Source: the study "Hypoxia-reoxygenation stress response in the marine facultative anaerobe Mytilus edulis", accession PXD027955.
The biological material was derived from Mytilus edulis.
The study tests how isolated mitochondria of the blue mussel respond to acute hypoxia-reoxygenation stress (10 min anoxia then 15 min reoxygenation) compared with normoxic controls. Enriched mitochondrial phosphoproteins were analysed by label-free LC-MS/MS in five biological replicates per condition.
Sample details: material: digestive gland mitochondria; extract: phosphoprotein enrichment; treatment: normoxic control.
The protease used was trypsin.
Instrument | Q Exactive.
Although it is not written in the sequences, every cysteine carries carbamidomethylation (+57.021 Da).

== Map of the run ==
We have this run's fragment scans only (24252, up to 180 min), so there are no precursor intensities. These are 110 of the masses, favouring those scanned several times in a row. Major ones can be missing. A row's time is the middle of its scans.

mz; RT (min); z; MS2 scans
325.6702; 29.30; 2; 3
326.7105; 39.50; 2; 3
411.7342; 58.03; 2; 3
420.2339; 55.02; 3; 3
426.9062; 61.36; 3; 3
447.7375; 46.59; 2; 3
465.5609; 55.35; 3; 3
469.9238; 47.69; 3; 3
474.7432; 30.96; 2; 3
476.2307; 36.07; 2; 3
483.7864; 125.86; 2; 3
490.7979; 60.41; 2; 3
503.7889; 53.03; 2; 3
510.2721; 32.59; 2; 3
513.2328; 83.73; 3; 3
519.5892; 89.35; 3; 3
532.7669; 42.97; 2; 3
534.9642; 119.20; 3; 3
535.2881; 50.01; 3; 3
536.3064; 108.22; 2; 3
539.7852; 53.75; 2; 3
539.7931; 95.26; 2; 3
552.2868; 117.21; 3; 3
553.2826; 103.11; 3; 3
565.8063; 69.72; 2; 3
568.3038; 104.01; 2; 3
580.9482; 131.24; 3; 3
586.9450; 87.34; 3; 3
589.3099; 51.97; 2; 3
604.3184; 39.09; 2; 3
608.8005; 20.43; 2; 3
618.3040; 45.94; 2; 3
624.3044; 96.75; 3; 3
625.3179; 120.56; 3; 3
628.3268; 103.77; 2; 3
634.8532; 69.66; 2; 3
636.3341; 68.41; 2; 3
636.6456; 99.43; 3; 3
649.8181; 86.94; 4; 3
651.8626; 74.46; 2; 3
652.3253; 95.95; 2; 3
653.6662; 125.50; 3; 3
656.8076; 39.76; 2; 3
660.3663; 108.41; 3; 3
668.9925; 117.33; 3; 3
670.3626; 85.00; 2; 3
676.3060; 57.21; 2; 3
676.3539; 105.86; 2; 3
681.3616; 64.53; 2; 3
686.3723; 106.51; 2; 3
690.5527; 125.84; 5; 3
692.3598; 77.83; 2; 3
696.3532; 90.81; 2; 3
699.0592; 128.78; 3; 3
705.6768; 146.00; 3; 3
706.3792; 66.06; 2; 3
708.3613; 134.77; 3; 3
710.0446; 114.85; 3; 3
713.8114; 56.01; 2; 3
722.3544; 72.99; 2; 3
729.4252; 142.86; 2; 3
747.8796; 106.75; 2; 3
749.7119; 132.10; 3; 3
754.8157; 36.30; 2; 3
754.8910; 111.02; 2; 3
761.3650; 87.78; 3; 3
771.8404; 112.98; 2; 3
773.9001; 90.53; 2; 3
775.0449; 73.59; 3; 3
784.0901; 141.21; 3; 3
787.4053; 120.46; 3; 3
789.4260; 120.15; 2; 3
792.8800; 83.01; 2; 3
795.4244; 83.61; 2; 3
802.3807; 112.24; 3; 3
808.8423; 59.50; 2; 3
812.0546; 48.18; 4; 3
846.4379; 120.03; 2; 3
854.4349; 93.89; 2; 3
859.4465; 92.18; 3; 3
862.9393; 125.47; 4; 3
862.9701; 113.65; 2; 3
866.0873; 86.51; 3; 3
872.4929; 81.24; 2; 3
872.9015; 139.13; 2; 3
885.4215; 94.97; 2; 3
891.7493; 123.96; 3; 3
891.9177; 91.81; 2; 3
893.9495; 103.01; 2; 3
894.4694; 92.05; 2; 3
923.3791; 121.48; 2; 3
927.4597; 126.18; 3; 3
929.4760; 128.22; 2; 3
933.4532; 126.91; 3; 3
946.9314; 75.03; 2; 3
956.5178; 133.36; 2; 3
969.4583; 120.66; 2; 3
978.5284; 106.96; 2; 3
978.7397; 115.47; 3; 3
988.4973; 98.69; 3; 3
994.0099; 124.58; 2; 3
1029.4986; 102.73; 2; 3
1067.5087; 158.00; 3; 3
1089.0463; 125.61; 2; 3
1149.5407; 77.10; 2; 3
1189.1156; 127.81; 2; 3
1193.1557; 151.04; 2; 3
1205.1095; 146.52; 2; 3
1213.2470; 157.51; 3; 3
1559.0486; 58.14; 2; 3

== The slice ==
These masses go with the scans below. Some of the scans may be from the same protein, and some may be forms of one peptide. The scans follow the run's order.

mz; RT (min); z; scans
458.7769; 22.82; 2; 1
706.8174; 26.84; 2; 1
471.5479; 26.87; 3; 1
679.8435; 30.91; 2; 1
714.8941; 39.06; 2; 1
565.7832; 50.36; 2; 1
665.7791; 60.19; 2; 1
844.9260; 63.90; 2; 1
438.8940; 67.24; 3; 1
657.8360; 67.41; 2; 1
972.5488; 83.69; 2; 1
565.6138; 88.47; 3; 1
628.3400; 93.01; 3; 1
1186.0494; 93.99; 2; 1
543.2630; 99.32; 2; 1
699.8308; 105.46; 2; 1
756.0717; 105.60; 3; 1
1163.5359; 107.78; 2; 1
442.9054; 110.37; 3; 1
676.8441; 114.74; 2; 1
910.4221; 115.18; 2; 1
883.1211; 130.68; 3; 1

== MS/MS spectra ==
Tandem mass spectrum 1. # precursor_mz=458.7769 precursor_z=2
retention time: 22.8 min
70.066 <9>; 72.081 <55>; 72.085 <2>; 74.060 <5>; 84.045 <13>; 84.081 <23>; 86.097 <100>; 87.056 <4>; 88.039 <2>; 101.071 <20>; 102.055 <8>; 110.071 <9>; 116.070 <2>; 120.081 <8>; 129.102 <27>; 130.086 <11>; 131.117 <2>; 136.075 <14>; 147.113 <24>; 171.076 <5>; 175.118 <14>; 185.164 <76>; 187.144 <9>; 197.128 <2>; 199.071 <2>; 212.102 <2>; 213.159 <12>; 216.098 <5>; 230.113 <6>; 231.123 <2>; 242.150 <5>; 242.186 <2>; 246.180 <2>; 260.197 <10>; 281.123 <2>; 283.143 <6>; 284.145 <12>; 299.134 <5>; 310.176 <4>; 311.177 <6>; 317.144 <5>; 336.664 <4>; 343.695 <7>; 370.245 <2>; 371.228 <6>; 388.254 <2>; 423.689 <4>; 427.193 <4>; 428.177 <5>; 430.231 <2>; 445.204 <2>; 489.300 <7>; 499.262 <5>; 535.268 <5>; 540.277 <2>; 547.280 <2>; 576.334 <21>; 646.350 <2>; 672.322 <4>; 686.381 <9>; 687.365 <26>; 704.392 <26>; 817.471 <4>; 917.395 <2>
Annotated peaks: 86.097 -> imm(L/I) | 185.164 -> a2 | 72.081 -> imm(V) | 129.102 -> y1-H2O | 687.365 -> y6-NH3 | 704.392 -> y6 | 147.113 -> y1 | 84.081 -> imm(K-NH3) | 576.334 -> y5 | 101.071 -> imm(Q) | 84.045 -> imm(Q-NH3) | 213.159 -> b2 | 130.086 -> y1-NH3 | 260.197 -> y2 | 686.381 -> y6-H2O | 343.695 -> y6-H2O++ | 489.300 -> y4 | 371.228 -> y3-NH3 | 230.113 -> int. TQ | 74.060 -> imm(T) | 242.150 -> int. IQ | 317.144 -> int. QST | 299.134 -> int. QST-H2O | 216.098 -> int. QS | 817.471 -> y7 | 370.245 -> y3-H2O | 212.102 -> int. TQ-H2O | 388.254 -> y3 | 430.231 -> int. IQST | 445.204 -> int. QSTQ | 242.186 -> y2-H2O
Sequence: VIQSTQLK [0.99]
Source protein: Large ribosomal subunit protein mL40 (MEDL_14018, A0A8S3QUU8)

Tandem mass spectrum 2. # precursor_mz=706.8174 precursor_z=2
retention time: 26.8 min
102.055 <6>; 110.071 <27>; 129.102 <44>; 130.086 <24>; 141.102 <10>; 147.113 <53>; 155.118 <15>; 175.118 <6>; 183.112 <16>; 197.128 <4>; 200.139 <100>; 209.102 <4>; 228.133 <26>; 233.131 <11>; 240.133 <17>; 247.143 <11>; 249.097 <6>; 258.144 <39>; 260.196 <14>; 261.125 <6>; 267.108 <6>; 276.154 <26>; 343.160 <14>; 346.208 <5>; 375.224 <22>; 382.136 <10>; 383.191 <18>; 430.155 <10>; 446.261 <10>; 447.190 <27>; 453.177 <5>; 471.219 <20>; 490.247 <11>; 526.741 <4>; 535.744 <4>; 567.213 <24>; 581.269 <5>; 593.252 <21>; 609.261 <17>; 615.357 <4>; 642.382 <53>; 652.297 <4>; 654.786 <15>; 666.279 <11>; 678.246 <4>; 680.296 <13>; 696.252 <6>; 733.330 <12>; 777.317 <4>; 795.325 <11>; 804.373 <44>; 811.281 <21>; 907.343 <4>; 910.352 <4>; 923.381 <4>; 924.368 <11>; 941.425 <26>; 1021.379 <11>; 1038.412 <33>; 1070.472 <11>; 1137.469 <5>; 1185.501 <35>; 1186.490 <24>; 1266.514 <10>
Annotated peaks: 200.139 -> a2 | 147.113 -> y1 | 804.373 -> y7 | 129.102 -> y1-H2O | 258.144 -> y2-H2O | 1185.501 -> y10 | 1038.412 -> b9 | 110.071 -> imm(H) | 941.425 -> y8 | 276.154 -> y2 | 228.133 -> b2 | 130.086 -> y1-NH3 | 375.224 -> y3 | 593.252 -> y10++ | 471.219 -> y8++ | 609.261 -> b5 | 343.160 -> b3 | 680.296 -> b6 | 733.330 -> y6 | 490.247 -> y4 | 1070.472 -> y9 | 1021.379 -> b9-NH3 | 382.136 -> int. DEH | 1266.514 -> b11 | 430.155 -> int. ANED | 267.108 -> int. EH | 102.055 -> imm(E) | 249.097 -> int. EH-H2O | 581.269 -> a5 | 1137.469 -> b10 | 923.381 -> b8 | 535.744 -> y9++ | 777.317 -> b7-NH3 | 209.102 -> int. HA | 526.741 -> y9-H2O++
Sequence: NIDEHANEDVEK [0.99]
Source protein: RAB10 (MEDL_33036, A0A8S3SSB2)

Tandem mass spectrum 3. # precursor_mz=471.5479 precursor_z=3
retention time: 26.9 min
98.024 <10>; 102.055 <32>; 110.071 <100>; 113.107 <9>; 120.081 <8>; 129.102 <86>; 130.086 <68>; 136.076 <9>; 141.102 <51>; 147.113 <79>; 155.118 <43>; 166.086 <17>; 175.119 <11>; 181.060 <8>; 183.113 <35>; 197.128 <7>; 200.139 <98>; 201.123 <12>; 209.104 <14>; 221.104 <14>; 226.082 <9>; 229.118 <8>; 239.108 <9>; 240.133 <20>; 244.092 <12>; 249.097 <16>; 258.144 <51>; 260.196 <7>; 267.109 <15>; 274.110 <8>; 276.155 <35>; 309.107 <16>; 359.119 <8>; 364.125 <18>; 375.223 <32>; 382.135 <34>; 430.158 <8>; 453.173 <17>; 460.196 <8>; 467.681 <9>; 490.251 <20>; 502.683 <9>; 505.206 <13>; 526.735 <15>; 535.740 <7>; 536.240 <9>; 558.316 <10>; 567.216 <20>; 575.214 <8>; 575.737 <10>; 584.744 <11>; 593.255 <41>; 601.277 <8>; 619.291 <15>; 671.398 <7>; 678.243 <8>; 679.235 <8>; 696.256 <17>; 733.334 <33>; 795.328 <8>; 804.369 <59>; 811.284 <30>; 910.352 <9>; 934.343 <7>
Same neutral mass as scan 2, at another charge and at about the same time. Recurring here: scan 2's y1, y2, y3, y4, y6, y7, y9++ and y10++.
Annotated peaks: 110.071 -> imm(H) | 200.139 -> a2 | 129.102 -> y1-H2O | 147.113 -> y1 | 130.086 -> y1-NH3 | 804.369 -> y7 | 258.144 -> y2-H2O | 593.255 -> y10++ | 276.155 -> y2 | 382.135 -> int. DEH | 733.334 -> y6 | 375.223 -> y3 | 102.055 -> imm(E) | 490.251 -> y4 | 364.125 -> int. DEH-H2O | 453.173 -> int. DEHA | 249.097 -> int. EH-H2O | 267.109 -> int. EH | 619.291 -> y5 | 526.735 -> y9-H2O++ | 209.104 -> int. HA | 244.092 -> int. NE | 201.123 -> int. ID-CO | 584.744 -> y10-NH3++ | 536.240 -> y9++ M+1 | 226.082 -> int. NE-H2O | 229.118 -> int. ID | 430.158 -> int. ANED | 359.119 -> int. NED | 601.277 -> y5-H2O | 535.740 -> y9++
Sequence: NIDEHANEDVEK [0.99]
Source protein: RAB10 (MEDL_33036, A0A8S3SSB2)

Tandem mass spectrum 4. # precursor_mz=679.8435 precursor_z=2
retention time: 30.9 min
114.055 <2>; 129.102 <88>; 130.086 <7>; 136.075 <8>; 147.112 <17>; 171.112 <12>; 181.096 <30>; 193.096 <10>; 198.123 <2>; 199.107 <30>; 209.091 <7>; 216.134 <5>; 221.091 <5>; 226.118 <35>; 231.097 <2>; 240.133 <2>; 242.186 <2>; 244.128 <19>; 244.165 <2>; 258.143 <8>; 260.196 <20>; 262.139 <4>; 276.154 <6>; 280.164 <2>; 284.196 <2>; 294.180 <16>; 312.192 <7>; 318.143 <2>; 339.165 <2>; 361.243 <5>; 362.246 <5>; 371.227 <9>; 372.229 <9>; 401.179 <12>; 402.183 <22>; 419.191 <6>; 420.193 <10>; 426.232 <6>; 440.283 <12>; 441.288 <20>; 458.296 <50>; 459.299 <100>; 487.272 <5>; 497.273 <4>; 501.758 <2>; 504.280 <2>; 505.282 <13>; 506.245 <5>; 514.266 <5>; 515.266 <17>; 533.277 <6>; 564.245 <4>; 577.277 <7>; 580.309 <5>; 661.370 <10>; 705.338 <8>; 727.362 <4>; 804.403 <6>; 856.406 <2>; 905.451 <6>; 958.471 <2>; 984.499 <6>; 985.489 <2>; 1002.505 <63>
Annotated peaks: 129.102 -> y1-H2O | 1002.505 -> y9 | 147.112 -> y1 | 258.143 -> y2-H2O | 705.338 -> y6 | 577.277 -> y5 | 130.086 -> y1-NH3 | 804.403 -> y7 | 905.451 -> y8 | 276.154 -> y2 | 984.499 -> y9-H2O | 506.245 -> y4 | 339.165 -> b3-H2O | 501.758 -> y9++ | 985.489 -> y9-NH3 | 114.055 -> b1
Sequence: (+42.01)-ADKPTVQATEEK [0.98]
Source protein: non-specific serine/threonine protein kinase (MEDL_63647, A0A8S3V6C4)

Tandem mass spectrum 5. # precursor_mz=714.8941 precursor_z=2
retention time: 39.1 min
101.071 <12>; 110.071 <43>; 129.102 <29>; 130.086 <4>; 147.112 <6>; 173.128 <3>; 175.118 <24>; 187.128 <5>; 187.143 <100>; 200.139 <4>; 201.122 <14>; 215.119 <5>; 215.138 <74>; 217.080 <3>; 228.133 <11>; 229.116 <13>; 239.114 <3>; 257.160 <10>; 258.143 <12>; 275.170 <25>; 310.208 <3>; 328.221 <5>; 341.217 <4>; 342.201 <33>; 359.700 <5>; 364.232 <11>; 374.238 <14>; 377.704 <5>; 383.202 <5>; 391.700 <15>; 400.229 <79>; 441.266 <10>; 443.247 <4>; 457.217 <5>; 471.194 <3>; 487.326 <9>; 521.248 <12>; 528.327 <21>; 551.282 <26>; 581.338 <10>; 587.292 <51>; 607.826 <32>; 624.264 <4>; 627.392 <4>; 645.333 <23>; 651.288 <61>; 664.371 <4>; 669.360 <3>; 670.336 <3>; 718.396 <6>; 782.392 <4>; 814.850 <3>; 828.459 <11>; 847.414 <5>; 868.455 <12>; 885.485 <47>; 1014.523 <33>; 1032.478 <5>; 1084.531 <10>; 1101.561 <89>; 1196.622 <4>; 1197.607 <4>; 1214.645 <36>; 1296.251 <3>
Annotated peaks: 187.143 -> a2 | 1101.561 -> y10 | 400.229 -> y3 | 215.138 -> b2 | 885.485 -> y8 | 1214.645 -> y11 | 1014.523 -> y9 | 607.826 -> y11++ | 551.282 -> y10++ | 175.118 -> y1 | 528.327 -> y4 | 201.122 -> int. LS | 101.071 -> imm(Q) | 868.455 -> y8-NH3 | 828.459 -> y7 | 1084.531 -> y10-NH3 | 328.221 -> b3 | 383.202 -> y3-NH3 | 664.371 -> y12++ | 627.392 -> y5 | 443.247 -> y8++ | 1197.607 -> y11-NH3 | 1196.622 -> y11-H2O | 173.128 -> int. LS-CO | 310.208 -> b3-H2O | 217.080 -> int. SE
Sequence: TLLSEGNSVKPQR [0.99]
Source protein: non-specific serine/threonine protein kinase (MEDL_63647, A0A8S3V6C4)
Looks chimeric with: M(+15.99)REIVHMQAGQCGNQIGAK [z=3] - 147.112 -> y1 | 275.170 -> y3 | 645.333 -> b5 | 782.392 -> b6 | 1032.478 -> y10

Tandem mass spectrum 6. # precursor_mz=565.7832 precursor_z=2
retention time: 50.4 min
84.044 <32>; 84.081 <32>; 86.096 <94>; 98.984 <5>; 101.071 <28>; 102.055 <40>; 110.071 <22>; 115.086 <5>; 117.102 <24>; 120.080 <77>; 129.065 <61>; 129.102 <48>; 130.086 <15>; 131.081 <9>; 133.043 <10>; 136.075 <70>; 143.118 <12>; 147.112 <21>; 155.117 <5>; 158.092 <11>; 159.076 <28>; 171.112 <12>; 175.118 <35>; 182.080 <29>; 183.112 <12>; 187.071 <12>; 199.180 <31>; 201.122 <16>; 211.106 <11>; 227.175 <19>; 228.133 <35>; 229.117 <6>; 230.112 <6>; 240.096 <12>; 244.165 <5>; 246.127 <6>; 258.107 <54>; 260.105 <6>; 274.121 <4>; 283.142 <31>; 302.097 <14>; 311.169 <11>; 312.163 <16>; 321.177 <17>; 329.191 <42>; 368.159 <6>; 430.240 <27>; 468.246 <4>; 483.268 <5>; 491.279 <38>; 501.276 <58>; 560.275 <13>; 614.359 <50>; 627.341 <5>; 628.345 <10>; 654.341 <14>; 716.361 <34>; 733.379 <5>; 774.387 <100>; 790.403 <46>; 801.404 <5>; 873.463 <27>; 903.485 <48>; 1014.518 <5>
Annotated peaks: 774.387 -> y7 | 86.096 -> imm(L/I) | 129.065 -> b2 | 501.276 -> y5 | 258.107 -> b3 | 614.359 -> y6 | 329.191 -> y3 | 102.055 -> imm(E) | 175.118 -> y1 | 84.044 -> imm(E-H2O) | 101.071 -> a2 | 873.463 -> y8 | 430.240 -> y4 | 312.163 -> y3-NH3 | 240.096 -> b3-H2O | 158.092 -> y1-NH3 | 133.043 -> imm(C(cam)) | 230.112 -> a3 | 483.268 -> y5-H2O
Sequence: GAEVCIATPGR [0.99]
Source protein: RNA helicase (MEDL_34609, A0A8S3SL76)

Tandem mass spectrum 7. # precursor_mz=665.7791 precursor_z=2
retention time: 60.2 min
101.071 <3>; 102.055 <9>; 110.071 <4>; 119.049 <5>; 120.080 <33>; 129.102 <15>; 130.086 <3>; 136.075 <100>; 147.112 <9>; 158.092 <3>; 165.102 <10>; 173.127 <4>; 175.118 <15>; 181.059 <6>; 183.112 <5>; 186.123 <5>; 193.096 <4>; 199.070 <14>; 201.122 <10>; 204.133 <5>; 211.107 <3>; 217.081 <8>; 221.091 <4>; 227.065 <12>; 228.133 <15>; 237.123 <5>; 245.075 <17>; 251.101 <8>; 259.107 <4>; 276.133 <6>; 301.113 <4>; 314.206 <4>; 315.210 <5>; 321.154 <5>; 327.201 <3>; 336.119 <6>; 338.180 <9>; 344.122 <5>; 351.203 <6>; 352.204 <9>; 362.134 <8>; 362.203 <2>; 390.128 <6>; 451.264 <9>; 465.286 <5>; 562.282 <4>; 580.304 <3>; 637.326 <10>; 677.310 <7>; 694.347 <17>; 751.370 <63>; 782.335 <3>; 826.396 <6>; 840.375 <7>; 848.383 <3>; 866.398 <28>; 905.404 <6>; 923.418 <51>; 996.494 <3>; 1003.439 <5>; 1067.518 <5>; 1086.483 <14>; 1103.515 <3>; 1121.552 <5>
Annotated peaks: 136.075 -> imm(Y) | 751.370 -> y7 | 923.418 -> y9 | 866.398 -> y8 | 694.347 -> y6 | 245.075 -> b2 | 175.118 -> y1 | 1086.483 -> y10 | 227.065 -> b2-H2O | 637.326 -> y5 | 451.264 -> y3 | 102.055 -> a1 | 338.180 -> y2 | 217.081 -> a2 | 905.404 -> y9-H2O | 390.128 -> b3-H2O | 336.119 -> int. DYG | 321.154 -> y2-NH3 | 193.096 -> int. YG-CO | 221.091 -> int. YG | 301.113 -> int. GGGE | 848.383 -> y8-H2O | 580.304 -> y4 | 158.092 -> y1-NH3
Sequence: EDYGN(+0.98)GGGEIYR [0.99]
Source protein: ABCG8 (MEDL_32609, A0A8S3SLC7)

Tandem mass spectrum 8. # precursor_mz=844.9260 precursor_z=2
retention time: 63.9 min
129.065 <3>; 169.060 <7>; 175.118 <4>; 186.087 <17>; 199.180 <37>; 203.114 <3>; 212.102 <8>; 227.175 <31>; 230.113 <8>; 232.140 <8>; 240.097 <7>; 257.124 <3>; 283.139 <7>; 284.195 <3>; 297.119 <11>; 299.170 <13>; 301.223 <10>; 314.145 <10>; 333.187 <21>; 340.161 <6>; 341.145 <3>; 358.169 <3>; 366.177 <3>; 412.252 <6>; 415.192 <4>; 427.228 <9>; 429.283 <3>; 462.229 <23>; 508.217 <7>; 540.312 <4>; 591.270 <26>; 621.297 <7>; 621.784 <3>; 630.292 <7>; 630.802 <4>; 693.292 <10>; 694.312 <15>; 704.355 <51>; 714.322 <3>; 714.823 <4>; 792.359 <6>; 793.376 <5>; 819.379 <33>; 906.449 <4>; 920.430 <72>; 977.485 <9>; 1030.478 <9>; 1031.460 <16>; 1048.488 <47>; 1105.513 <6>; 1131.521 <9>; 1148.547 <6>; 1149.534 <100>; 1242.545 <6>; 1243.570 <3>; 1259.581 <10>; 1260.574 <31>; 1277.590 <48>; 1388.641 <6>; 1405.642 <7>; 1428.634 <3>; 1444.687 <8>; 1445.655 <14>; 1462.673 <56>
Annotated peaks: none
Sequence: no peptide assigned

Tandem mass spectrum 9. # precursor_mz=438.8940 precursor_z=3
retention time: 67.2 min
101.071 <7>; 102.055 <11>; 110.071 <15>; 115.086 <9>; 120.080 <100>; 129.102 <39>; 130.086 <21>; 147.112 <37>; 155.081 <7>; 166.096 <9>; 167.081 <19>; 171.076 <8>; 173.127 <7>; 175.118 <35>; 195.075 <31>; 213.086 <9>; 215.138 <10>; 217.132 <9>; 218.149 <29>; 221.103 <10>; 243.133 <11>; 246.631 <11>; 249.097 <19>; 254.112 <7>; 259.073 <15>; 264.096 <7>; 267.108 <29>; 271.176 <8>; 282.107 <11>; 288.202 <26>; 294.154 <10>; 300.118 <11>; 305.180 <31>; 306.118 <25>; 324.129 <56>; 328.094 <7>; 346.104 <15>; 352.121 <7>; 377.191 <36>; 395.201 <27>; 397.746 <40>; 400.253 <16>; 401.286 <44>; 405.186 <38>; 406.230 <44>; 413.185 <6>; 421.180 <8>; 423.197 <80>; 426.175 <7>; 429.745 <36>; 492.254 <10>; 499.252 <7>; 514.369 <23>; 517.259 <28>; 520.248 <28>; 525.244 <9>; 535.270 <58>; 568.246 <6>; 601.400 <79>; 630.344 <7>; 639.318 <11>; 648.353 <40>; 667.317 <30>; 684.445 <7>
Annotated peaks: 120.080 -> imm(F) | 423.197 -> b4 | 535.270 -> y5 | 324.129 -> b3 | 406.230 -> y4 | 648.353 -> y6 | 129.102 -> y1-H2O | 405.186 -> b4-H2O | 147.112 -> y1 | 305.180 -> y3 | 667.317 -> b6 | 267.108 -> b2 | 218.149 -> y2 | 520.248 -> b5 | 517.259 -> y5-H2O | 395.201 -> a4 | 306.118 -> b3-H2O | 130.086 -> y1-NH3 | 249.097 -> b2-H2O | 110.071 -> imm(H) | 243.133 -> int. LE | 102.055 -> a1 | 639.318 -> a6 | 294.154 -> int. HGV | 215.138 -> int. LE-CO | 492.254 -> a5 | 630.344 -> y6-H2O
Sequence: EHGVPFLETSAK [0.99]
Source protein: RAB10 (MEDL_33036, A0A8S3SSB2)

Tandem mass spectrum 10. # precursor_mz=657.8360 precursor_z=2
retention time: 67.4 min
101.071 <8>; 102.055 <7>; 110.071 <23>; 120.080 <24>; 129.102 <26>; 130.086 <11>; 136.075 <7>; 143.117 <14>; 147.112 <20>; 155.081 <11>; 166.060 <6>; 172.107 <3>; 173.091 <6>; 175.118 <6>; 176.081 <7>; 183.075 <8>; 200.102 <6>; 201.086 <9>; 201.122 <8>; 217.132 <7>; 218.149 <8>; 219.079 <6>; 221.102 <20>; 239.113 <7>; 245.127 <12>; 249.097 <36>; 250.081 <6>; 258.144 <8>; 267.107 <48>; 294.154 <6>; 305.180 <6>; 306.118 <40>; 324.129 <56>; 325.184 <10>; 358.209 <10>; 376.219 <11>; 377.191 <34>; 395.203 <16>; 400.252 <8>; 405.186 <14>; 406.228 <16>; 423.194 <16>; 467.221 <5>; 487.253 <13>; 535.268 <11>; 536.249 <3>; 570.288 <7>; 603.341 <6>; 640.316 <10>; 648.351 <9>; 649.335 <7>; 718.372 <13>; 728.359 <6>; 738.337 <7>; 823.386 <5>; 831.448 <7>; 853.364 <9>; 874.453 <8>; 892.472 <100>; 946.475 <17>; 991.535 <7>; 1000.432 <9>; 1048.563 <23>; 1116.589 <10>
Same neutral mass as scan 9, at another charge and at about the same time. Shared peaks include scan 9's b3, b4, y1, y2, y3, y4, y5 and y6.
Annotated peaks: 892.472 -> y8 | 324.129 -> b3 | 267.107 -> b2 | 306.118 -> b3-H2O | 249.097 -> b2-H2O | 129.102 -> y1-H2O | 120.080 -> imm(F) | 1048.563 -> y10 | 110.071 -> imm(H) | 147.112 -> y1 | 423.194 -> b4 | 395.203 -> a4 | 406.228 -> y4 | 405.186 -> b4-H2O | 487.253 -> int. PFLE | 245.127 -> int. PF | 130.086 -> y1-NH3 | 535.268 -> y5 | 358.209 -> int. PFL | 648.351 -> y6 | 218.149 -> y2 | 874.453 -> y8-H2O | 201.122 -> y2-NH3 | 239.113 -> a2 | 217.132 -> int. PF-CO | 991.535 -> y9 | 102.055 -> a1 | 305.180 -> y3 | 294.154 -> int. HGV
Sequence: EHGVPFLETSAK [0.99]
Source protein: RAB10 (MEDL_33036, A0A8S3SSB2)

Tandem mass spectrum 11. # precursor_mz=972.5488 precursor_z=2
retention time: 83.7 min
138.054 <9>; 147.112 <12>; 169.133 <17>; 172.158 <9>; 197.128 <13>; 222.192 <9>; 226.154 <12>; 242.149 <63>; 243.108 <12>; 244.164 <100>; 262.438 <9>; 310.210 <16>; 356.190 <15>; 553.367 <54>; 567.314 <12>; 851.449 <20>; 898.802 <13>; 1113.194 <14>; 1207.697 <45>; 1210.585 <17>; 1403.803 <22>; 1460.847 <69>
Annotated peaks: 244.164 -> y2 | 1460.847 -> y14 | 242.149 -> b2 | 553.367 -> y5 | 1207.697 -> y11 | 169.133 -> int. PV-CO | 310.210 -> int. PVI | 356.190 -> b3 | 197.128 -> int. PV | 226.154 -> y2-H2O | 243.108 -> int. QN | 147.112 -> y1
Sequence: IQNQGPVGLQVQEPVIPK [0.90]
Source protein: Uncharacterized protein (MEDL_8037, A0A8S3Q7S3)

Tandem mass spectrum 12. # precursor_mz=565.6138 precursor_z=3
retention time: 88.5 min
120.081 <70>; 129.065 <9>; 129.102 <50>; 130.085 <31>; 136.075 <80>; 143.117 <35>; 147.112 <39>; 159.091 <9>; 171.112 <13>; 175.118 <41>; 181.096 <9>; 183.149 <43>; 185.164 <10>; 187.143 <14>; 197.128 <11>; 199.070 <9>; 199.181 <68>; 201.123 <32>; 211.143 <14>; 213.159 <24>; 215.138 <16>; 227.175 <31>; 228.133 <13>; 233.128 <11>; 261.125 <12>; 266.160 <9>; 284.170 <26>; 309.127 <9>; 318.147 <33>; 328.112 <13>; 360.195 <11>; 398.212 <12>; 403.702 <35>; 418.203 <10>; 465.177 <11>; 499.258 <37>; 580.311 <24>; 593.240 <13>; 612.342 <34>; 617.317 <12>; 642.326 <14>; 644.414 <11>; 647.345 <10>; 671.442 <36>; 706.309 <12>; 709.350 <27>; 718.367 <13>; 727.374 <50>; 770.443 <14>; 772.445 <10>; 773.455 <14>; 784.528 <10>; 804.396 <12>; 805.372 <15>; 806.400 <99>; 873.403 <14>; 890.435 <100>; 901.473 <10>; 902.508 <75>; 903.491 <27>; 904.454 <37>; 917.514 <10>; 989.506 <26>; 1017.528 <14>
Annotated peaks: 890.435 -> y7 | 136.075 -> imm(Y) | 129.102 -> y1-H2O | 727.374 -> y6 | 147.112 -> y1 | 499.258 -> y4 | 904.454 -> b9-CH4SO | 612.342 -> y5 | 318.147 -> int. M(+15.99)GI | 130.085 -> y1-NH3 | 709.350 -> y6-H2O | 284.170 -> y2 | 989.506 -> y8 | 642.326 -> b7-CH4SO | 873.403 -> y7-NH3 | 593.240 -> b6 | 398.212 -> y3 | 360.195 -> int. M(+15.99)LV | 129.065 -> b2 | 266.160 -> y2-H2O
Sequence: GAM(+15.99)GIM(+15.99)LVYDITNHK [0.99]
Source protein: RAB10 (MEDL_33036, A0A8S3SSB2)

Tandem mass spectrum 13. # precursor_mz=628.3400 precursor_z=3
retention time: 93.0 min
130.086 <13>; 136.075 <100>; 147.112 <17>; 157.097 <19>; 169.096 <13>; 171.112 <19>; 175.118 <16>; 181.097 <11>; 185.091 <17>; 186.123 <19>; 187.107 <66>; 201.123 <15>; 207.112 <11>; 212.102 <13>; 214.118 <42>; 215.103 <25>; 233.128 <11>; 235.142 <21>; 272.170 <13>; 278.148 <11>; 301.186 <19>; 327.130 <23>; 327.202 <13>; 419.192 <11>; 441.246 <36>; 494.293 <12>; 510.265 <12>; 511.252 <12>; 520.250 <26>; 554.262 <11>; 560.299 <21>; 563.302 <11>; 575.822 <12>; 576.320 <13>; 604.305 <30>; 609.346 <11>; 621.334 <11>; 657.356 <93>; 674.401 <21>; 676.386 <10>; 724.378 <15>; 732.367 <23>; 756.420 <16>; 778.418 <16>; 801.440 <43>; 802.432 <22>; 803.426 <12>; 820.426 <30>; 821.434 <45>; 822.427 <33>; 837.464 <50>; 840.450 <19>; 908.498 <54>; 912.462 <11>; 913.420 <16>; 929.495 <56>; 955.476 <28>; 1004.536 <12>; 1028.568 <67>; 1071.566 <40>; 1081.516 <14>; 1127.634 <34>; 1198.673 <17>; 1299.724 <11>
Annotated peaks: 1028.568 -> y9 | 187.107 -> a2 | 929.495 -> y8 | 801.440 -> y7 | 1127.634 -> y10 | 215.103 -> b2 | 560.299 -> y4 | 1198.673 -> y11 | 175.118 -> y1 | 778.418 -> y16++ | 272.170 -> y2 | 327.202 -> int. VVQ | 1299.724 -> y12 | 912.462 -> y8-NH3
Sequence: DVIGAGATAVVQGAICKPR [0.90]
Source protein: non-specific serine/threonine protein kinase (MEDL_63647, A0A8S3V6C4)

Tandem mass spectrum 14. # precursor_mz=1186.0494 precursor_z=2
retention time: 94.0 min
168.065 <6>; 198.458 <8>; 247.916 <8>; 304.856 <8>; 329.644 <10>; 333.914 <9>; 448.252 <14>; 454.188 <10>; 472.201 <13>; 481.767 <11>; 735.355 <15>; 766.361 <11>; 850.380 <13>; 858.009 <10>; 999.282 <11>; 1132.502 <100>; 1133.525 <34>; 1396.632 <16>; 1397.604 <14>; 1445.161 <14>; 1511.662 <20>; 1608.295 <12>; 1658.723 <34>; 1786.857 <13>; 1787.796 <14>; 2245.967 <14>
Annotated peaks: 1132.502 -> y11 | 1658.723 -> y15 | 1511.662 -> y14 | 1396.632 -> y13 | 735.355 -> y7 | 448.252 -> y4 | 472.201 -> b4 | 1786.857 -> y16 | 850.380 -> y8 | 454.188 -> b4-H2O
Sequence: ELNDIKFDYTPGQDTADSVSR [0.90]
Source protein: non-specific serine/threonine protein kinase (MEDL_63647, A0A8S3V6C4)

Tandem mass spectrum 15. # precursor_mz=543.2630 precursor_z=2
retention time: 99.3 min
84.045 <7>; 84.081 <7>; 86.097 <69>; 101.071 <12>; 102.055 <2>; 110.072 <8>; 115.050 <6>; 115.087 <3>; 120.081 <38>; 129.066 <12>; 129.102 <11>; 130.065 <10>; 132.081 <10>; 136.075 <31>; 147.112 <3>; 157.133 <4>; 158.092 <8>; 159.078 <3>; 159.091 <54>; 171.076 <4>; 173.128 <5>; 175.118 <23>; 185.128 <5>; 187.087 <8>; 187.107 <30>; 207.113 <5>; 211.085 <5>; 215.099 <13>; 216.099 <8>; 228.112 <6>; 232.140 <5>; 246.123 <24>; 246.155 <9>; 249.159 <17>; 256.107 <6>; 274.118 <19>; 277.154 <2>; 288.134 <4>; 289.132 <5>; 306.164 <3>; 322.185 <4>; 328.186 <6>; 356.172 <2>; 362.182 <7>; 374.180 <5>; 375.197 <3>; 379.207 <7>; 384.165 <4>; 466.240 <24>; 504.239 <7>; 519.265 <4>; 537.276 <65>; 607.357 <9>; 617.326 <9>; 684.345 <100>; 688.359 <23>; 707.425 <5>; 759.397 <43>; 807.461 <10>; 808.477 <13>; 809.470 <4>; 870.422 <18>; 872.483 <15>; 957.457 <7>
Annotated peaks: 684.345 -> y6 | 537.276 -> y5 | 159.091 -> imm(W) | 120.081 -> imm(F) | 466.240 -> y4 | 246.123 -> int. SW-CO | 175.118 -> y1 | 274.118 -> int. SW | 870.422 -> y7 | 129.066 -> b2 | 101.071 -> a2 | 158.092 -> y1-NH3 | 216.099 -> b3 | 957.457 -> y8 | 379.207 -> y3 | 362.182 -> y3-NH3 | 256.107 -> int. SW-H2O | 232.140 -> y2 | 519.265 -> y5-H2O | 384.165 -> b4-H2O | 159.078 -> int. AS
Sequence: GASWFASFGR [0.99]
Source protein: NADH dehydrogenase [ubiquinone] flavoprotein 1, mitochondrial (MEDL_44865, A0A8S3TEM8)

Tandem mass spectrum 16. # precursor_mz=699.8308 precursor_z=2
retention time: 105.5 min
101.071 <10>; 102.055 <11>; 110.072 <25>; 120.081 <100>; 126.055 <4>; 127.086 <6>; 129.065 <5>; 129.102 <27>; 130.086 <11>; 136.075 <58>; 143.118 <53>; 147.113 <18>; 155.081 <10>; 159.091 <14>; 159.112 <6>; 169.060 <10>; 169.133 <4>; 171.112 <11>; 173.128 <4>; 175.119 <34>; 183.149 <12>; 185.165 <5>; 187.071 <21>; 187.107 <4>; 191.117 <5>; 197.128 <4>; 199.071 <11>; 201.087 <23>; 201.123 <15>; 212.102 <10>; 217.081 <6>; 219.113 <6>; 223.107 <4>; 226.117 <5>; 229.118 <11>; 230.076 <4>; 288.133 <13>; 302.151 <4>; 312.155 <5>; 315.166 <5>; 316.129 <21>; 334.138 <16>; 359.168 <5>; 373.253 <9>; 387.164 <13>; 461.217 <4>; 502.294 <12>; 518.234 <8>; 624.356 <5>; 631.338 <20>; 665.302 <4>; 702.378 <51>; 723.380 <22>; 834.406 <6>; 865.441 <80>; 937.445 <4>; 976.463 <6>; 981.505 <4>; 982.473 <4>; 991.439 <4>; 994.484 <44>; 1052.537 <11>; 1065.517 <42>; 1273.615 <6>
Annotated peaks: 120.081 -> imm(F) | 865.441 -> y7 | 136.075 -> imm(Y) | 702.378 -> y6 | 994.484 -> y8 | 1065.517 -> y9 | 175.119 -> y1 | 201.087 -> int. AE | 187.071 -> b2 | 316.129 -> b3-H2O | 631.338 -> y5 | 334.138 -> b3 | 201.123 -> int. EV-CO | 387.164 -> b4-H2O | 502.294 -> y4 | 102.055 -> a1 | 229.118 -> int. EV | 169.060 -> b2-H2O | 373.253 -> y3 | 219.113 -> int. FA | 976.463 -> y8-H2O | 191.117 -> int. FA-CO
Sequence: EGFAEYAEEVVR [0.99]
Source protein: IPO5 (MEDL_68270, A0A8S3VRB9)

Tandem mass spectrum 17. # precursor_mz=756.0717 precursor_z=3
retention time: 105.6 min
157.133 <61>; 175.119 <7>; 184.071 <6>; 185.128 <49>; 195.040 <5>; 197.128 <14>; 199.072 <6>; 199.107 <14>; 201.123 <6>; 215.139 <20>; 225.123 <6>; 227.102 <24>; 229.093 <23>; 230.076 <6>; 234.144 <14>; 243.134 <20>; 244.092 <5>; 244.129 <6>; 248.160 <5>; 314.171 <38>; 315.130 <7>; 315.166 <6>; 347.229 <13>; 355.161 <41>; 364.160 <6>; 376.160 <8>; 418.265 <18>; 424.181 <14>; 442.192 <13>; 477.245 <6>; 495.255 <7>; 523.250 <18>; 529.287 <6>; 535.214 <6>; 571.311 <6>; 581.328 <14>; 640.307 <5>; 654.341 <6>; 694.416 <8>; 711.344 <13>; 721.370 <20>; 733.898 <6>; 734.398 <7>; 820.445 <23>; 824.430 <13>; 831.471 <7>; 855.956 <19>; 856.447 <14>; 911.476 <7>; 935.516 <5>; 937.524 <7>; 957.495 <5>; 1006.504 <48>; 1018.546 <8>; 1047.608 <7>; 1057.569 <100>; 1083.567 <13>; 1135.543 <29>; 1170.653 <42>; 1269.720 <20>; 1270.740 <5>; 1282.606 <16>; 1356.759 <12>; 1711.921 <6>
Annotated peaks: 1057.569 -> y9 | 157.133 -> a2 | 185.128 -> b2 | 1170.653 -> y10 | 355.161 -> int. PEQ | 314.171 -> b3 | 227.102 -> int. EP | 215.139 -> int. IE-CO | 243.134 -> int. IE | 1269.720 -> y11 | 855.956 -> y15++ | 418.265 -> y4 | 581.328 -> y5 | 234.144 -> y2 | 199.107 -> int. EP-CO | 347.229 -> y3 | 711.344 -> int. PEHLYA | 442.192 -> int. PEQS | 1356.759 -> y12 | 694.416 -> y6 | 911.476 -> y16-H2O++ | 831.471 -> y7 | 734.398 -> y13-NH3++ | 529.287 -> y9++ | 477.245 -> int. LPEH | 225.123 -> int. IE-H2O | 364.160 -> int. PEH | 733.898 -> y13-H2O++ | 201.123 -> y4-NH3++ | 654.341 -> int. PEQSVL | 315.166 -> int. QSV | 640.307 -> int. PEHLY
Sequence: AIEIEPEQSVLPEHLYALSK [0.99]
Source protein: IPO5 (MEDL_68270, A0A8S3VRB9)

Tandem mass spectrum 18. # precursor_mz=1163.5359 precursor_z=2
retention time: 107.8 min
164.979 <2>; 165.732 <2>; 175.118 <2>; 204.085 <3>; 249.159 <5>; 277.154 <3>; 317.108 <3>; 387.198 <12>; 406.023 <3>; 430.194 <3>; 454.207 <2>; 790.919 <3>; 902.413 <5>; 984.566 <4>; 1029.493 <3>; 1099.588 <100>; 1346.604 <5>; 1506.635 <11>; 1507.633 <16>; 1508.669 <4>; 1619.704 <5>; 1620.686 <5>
Annotated peaks: 1507.633 -> y12 M+1 | 387.198 -> y3 | 1506.635 -> y12 | 1346.604 -> y11 | 1619.704 -> y13 | 902.413 -> y7 | 249.159 -> a2 | 277.154 -> b2 | 317.108 -> int. NSD | 430.194 -> int. INSD | 175.118 -> y1
Sequence: YINSDLICSEIDNCQLPDR isolated at M+1 [0.90]
Source protein: STAB2 (MEDL_8430, A0A8S3Q8W6)

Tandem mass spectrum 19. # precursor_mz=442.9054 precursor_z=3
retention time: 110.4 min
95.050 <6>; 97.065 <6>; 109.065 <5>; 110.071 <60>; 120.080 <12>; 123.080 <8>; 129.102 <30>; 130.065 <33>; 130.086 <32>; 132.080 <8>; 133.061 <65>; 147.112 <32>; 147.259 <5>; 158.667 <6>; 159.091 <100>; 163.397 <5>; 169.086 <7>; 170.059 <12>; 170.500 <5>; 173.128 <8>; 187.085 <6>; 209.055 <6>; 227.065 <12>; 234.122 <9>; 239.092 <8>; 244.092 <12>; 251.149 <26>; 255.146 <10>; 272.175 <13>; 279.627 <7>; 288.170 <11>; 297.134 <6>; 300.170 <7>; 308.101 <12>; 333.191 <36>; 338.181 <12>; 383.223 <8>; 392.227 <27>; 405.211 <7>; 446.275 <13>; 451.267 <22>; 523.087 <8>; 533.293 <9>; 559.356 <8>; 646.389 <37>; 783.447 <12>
Annotated peaks: 159.091 -> imm(W) | 110.071 -> imm(H) | 646.389 -> y5 | 333.191 -> y2 | 130.086 -> y1-NH3 | 147.112 -> y1 | 129.102 -> y1-H2O | 392.227 -> y6++ | 251.149 -> int. LH | 451.267 -> int. LHSI | 446.275 -> y3 | 272.175 -> int. WL-CO | 227.065 -> b2-NH3 | 244.092 -> b2 | 783.447 -> y6 | 338.181 -> int. LHS | 533.293 -> y8-NH3++ | 383.223 -> y6-H2O++ | 559.356 -> y4 | 300.170 -> int. WL
Sequence: DQWLHSILWK isolated at M+1 [0.99]
Source protein: C-Maf-inducing protein (MEDL_776, A0A8S3PPE3)

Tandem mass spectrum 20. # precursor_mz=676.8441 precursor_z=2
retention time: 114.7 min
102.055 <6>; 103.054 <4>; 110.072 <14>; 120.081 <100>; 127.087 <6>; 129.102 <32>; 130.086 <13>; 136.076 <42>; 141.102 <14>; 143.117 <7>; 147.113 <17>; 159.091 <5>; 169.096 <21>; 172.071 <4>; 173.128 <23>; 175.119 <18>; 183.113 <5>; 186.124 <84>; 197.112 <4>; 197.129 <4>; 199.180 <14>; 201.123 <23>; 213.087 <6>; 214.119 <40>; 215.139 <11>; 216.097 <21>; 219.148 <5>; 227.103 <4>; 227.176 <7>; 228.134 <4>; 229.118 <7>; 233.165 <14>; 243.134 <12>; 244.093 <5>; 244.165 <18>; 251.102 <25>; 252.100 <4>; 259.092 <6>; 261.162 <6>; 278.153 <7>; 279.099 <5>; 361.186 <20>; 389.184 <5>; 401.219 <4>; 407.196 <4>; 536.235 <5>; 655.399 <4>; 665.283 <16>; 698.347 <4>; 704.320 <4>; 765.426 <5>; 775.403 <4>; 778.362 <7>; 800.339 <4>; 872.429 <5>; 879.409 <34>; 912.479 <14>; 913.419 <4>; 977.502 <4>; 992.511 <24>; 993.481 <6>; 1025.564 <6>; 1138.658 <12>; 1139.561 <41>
Annotated peaks: 120.081 -> imm(F) | 186.124 -> a2 | 1139.561 -> y9 | 214.119 -> b2 | 879.409 -> y7 | 129.102 -> y1-H2O | 992.511 -> y8 | 361.186 -> b3 | 147.113 -> y1 | 665.283 -> y5 | 233.165 -> int. FL-CO | 130.086 -> y1-NH3 | 243.134 -> int. LE | 215.139 -> int. LT | 778.362 -> y6 | 278.153 -> y2 | 102.055 -> imm(E) | 261.162 -> int. FL | 259.092 -> int. EE | 536.235 -> y4 | 389.184 -> y3-H2O | 197.129 -> int. LT-H2O | 407.196 -> y3
Sequence: NVFLTLEEEMK [0.99]
Source protein: ABCG8 (MEDL_32609, A0A8S3SLC7)

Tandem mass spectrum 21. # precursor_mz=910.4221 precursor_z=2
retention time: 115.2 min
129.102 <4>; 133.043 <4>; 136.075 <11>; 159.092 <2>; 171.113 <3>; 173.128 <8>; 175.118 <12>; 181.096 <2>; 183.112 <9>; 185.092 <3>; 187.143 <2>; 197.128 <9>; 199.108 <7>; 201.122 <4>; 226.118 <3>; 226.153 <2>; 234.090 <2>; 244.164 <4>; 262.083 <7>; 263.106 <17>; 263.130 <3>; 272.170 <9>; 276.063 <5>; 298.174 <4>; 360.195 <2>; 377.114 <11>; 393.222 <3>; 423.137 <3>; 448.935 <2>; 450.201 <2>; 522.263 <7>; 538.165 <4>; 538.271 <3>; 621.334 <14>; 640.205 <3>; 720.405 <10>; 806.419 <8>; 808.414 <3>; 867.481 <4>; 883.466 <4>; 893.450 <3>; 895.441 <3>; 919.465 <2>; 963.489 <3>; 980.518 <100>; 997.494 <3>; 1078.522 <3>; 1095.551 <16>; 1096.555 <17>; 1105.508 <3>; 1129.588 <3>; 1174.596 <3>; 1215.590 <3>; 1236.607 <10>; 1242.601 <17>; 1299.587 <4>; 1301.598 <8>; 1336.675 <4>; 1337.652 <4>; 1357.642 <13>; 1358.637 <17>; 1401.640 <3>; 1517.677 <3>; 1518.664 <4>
Annotated peaks: 980.518 -> y8 | 1242.601 -> y10 | 1358.637 -> y11 M+1 | 1096.555 -> y9 M+1 | 1095.551 -> y9 | 621.334 -> y5 | 1357.642 -> y11 | 175.118 -> y1 | 377.114 -> int. TCD | 136.075 -> imm(Y) | 720.405 -> y6 | 183.112 -> b2-H2O | 173.128 -> a2 | 522.263 -> y4 | 262.083 -> int. TC | 276.063 -> int. CD | 883.466 -> y7 | 201.122 -> b2 | 133.043 -> imm(C(cam)) | 1517.677 -> y12 | 1078.522 -> y9-NH3 | 963.489 -> y8-NH3 | 393.222 -> y3 | 234.090 -> int. TC-CO
Sequence: VTTCDFDPYVVEFAR isolated at M+1 [0.99]
Source protein: E2.1.1.104 (MEDL_60629, A0A8S3UTP6)

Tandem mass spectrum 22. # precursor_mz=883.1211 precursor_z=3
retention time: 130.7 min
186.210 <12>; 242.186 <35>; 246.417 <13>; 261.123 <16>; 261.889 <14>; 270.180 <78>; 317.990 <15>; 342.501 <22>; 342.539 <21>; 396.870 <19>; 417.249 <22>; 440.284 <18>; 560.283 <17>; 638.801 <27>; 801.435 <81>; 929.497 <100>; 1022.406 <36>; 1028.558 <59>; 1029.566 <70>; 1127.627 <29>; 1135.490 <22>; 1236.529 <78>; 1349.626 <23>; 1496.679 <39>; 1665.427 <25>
Annotated peaks: 929.497 -> y8 | 801.435 -> y7 | 270.180 -> int. VIG | 1029.566 -> y9 M+1 | 1028.558 -> y9 | 1127.627 -> y10 | 638.801 -> b12++
Sequence: DDYELKDVIGAGATAVVQGAICKPR isolated at M+1 [0.60]
Source protein: non-specific serine/threonine protein kinase (MEDL_63647, A0A8S3V6C4), if the peptide is right

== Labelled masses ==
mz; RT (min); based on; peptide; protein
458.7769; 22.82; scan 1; VIQSTQLK; Large ribosomal subunit protein mL40 (A0A8S3QUU8)
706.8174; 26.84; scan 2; NIDEHANEDVEK; RAB10 (A0A8S3SSB2)
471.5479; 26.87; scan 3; NIDEHANEDVEK; RAB10 (A0A8S3SSB2)
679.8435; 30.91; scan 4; (+42.01)-ADKPTVQATEEK; non-specific serine/threonine protein kinase (A0A8S3V6C4)
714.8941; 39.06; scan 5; TLLSEGNSVKPQR; non-specific serine/threonine protein kinase (A0A8S3V6C4)
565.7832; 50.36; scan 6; GAEVCIATPGR; RNA helicase (A0A8S3SL76)
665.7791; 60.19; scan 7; EDYGN(+0.98)GGGEIYR; ABCG8 (A0A8S3SLC7)
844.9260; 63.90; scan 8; unknown; -
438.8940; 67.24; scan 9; EHGVPFLETSAK; RAB10 (A0A8S3SSB2)
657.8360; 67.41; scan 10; EHGVPFLETSAK; RAB10 (A0A8S3SSB2)
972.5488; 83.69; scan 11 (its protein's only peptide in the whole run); IQNQGPVGLQVQEPVIPK; Uncharacterized protein (A0A8S3Q7S3) (rests on one peptide)
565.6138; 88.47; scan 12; GAM(+15.99)GIM(+15.99)LVYDITNHK; RAB10 (A0A8S3SSB2)
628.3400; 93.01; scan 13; DVIGAGATAVVQGAICKPR; non-specific serine/threonine protein kinase (A0A8S3V6C4)
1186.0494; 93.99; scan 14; ELNDIKFDYTPGQDTADSVSR; non-specific serine/threonine protein kinase (A0A8S3V6C4)
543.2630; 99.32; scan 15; GASWFASFGR; NADH dehydrogenase [ubiquinone] flavoprotein 1, mitochondrial (A0A8S3TEM8)
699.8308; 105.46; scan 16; EGFAEYAEEVVR; IPO5 (A0A8S3VRB9)
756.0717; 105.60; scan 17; AIEIEPEQSVLPEHLYALSK; IPO5 (A0A8S3VRB9)
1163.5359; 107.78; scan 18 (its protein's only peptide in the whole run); YINSDLICSEIDNCQLPDR isolated at M+1; STAB2 (A0A8S3Q8W6) (rests on one peptide)
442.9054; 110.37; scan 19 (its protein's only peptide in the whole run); DQWLHSILWK isolated at M+1; C-Maf-inducing protein (A0A8S3PPE3) (rests on one peptide)
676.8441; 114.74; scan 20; NVFLTLEEEMK; ABCG8 (A0A8S3SLC7)
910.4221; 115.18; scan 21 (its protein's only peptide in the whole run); VTTCDFDPYVVEFAR isolated at M+1; E2.1.1.104 (A0A8S3UTP6) (rests on one peptide)
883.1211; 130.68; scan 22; DDYELKDVIGAGATAVVQGAICKPR isolated at M+1 (uncertain); non-specific serine/threonine protein kinase (A0A8S3V6C4), if the peptide is right

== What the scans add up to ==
- Scans 2, 3, 9, 10 and 12: 3 peptides of RAB10 (MEDL_33036, A0A8S3SSB2). These scans cover residues 81-95, 106-117 and 143-154 of its 199 residues.
- Scans 4, 5, 13 and 14: 4 peptides of non-specific serine/threonine protein kinase (MEDL_63647, A0A8S3V6C4). These scans cover residues 2-13, 27-45, 264-276 and 360-380 of its 421 residues. Scan 22 may belong here too.
- Scans 7 and 20: 2 peptides of ABCG8 (MEDL_32609, A0A8S3SLC7). These scans cover residues 763-773 and 1385-1396 of its 1398 residues.
- Scans 16 and 17: 2 peptides of IPO5 (MEDL_68270, A0A8S3VRB9). These scans cover residues 691-702 and 753-772 of its 1093 residues.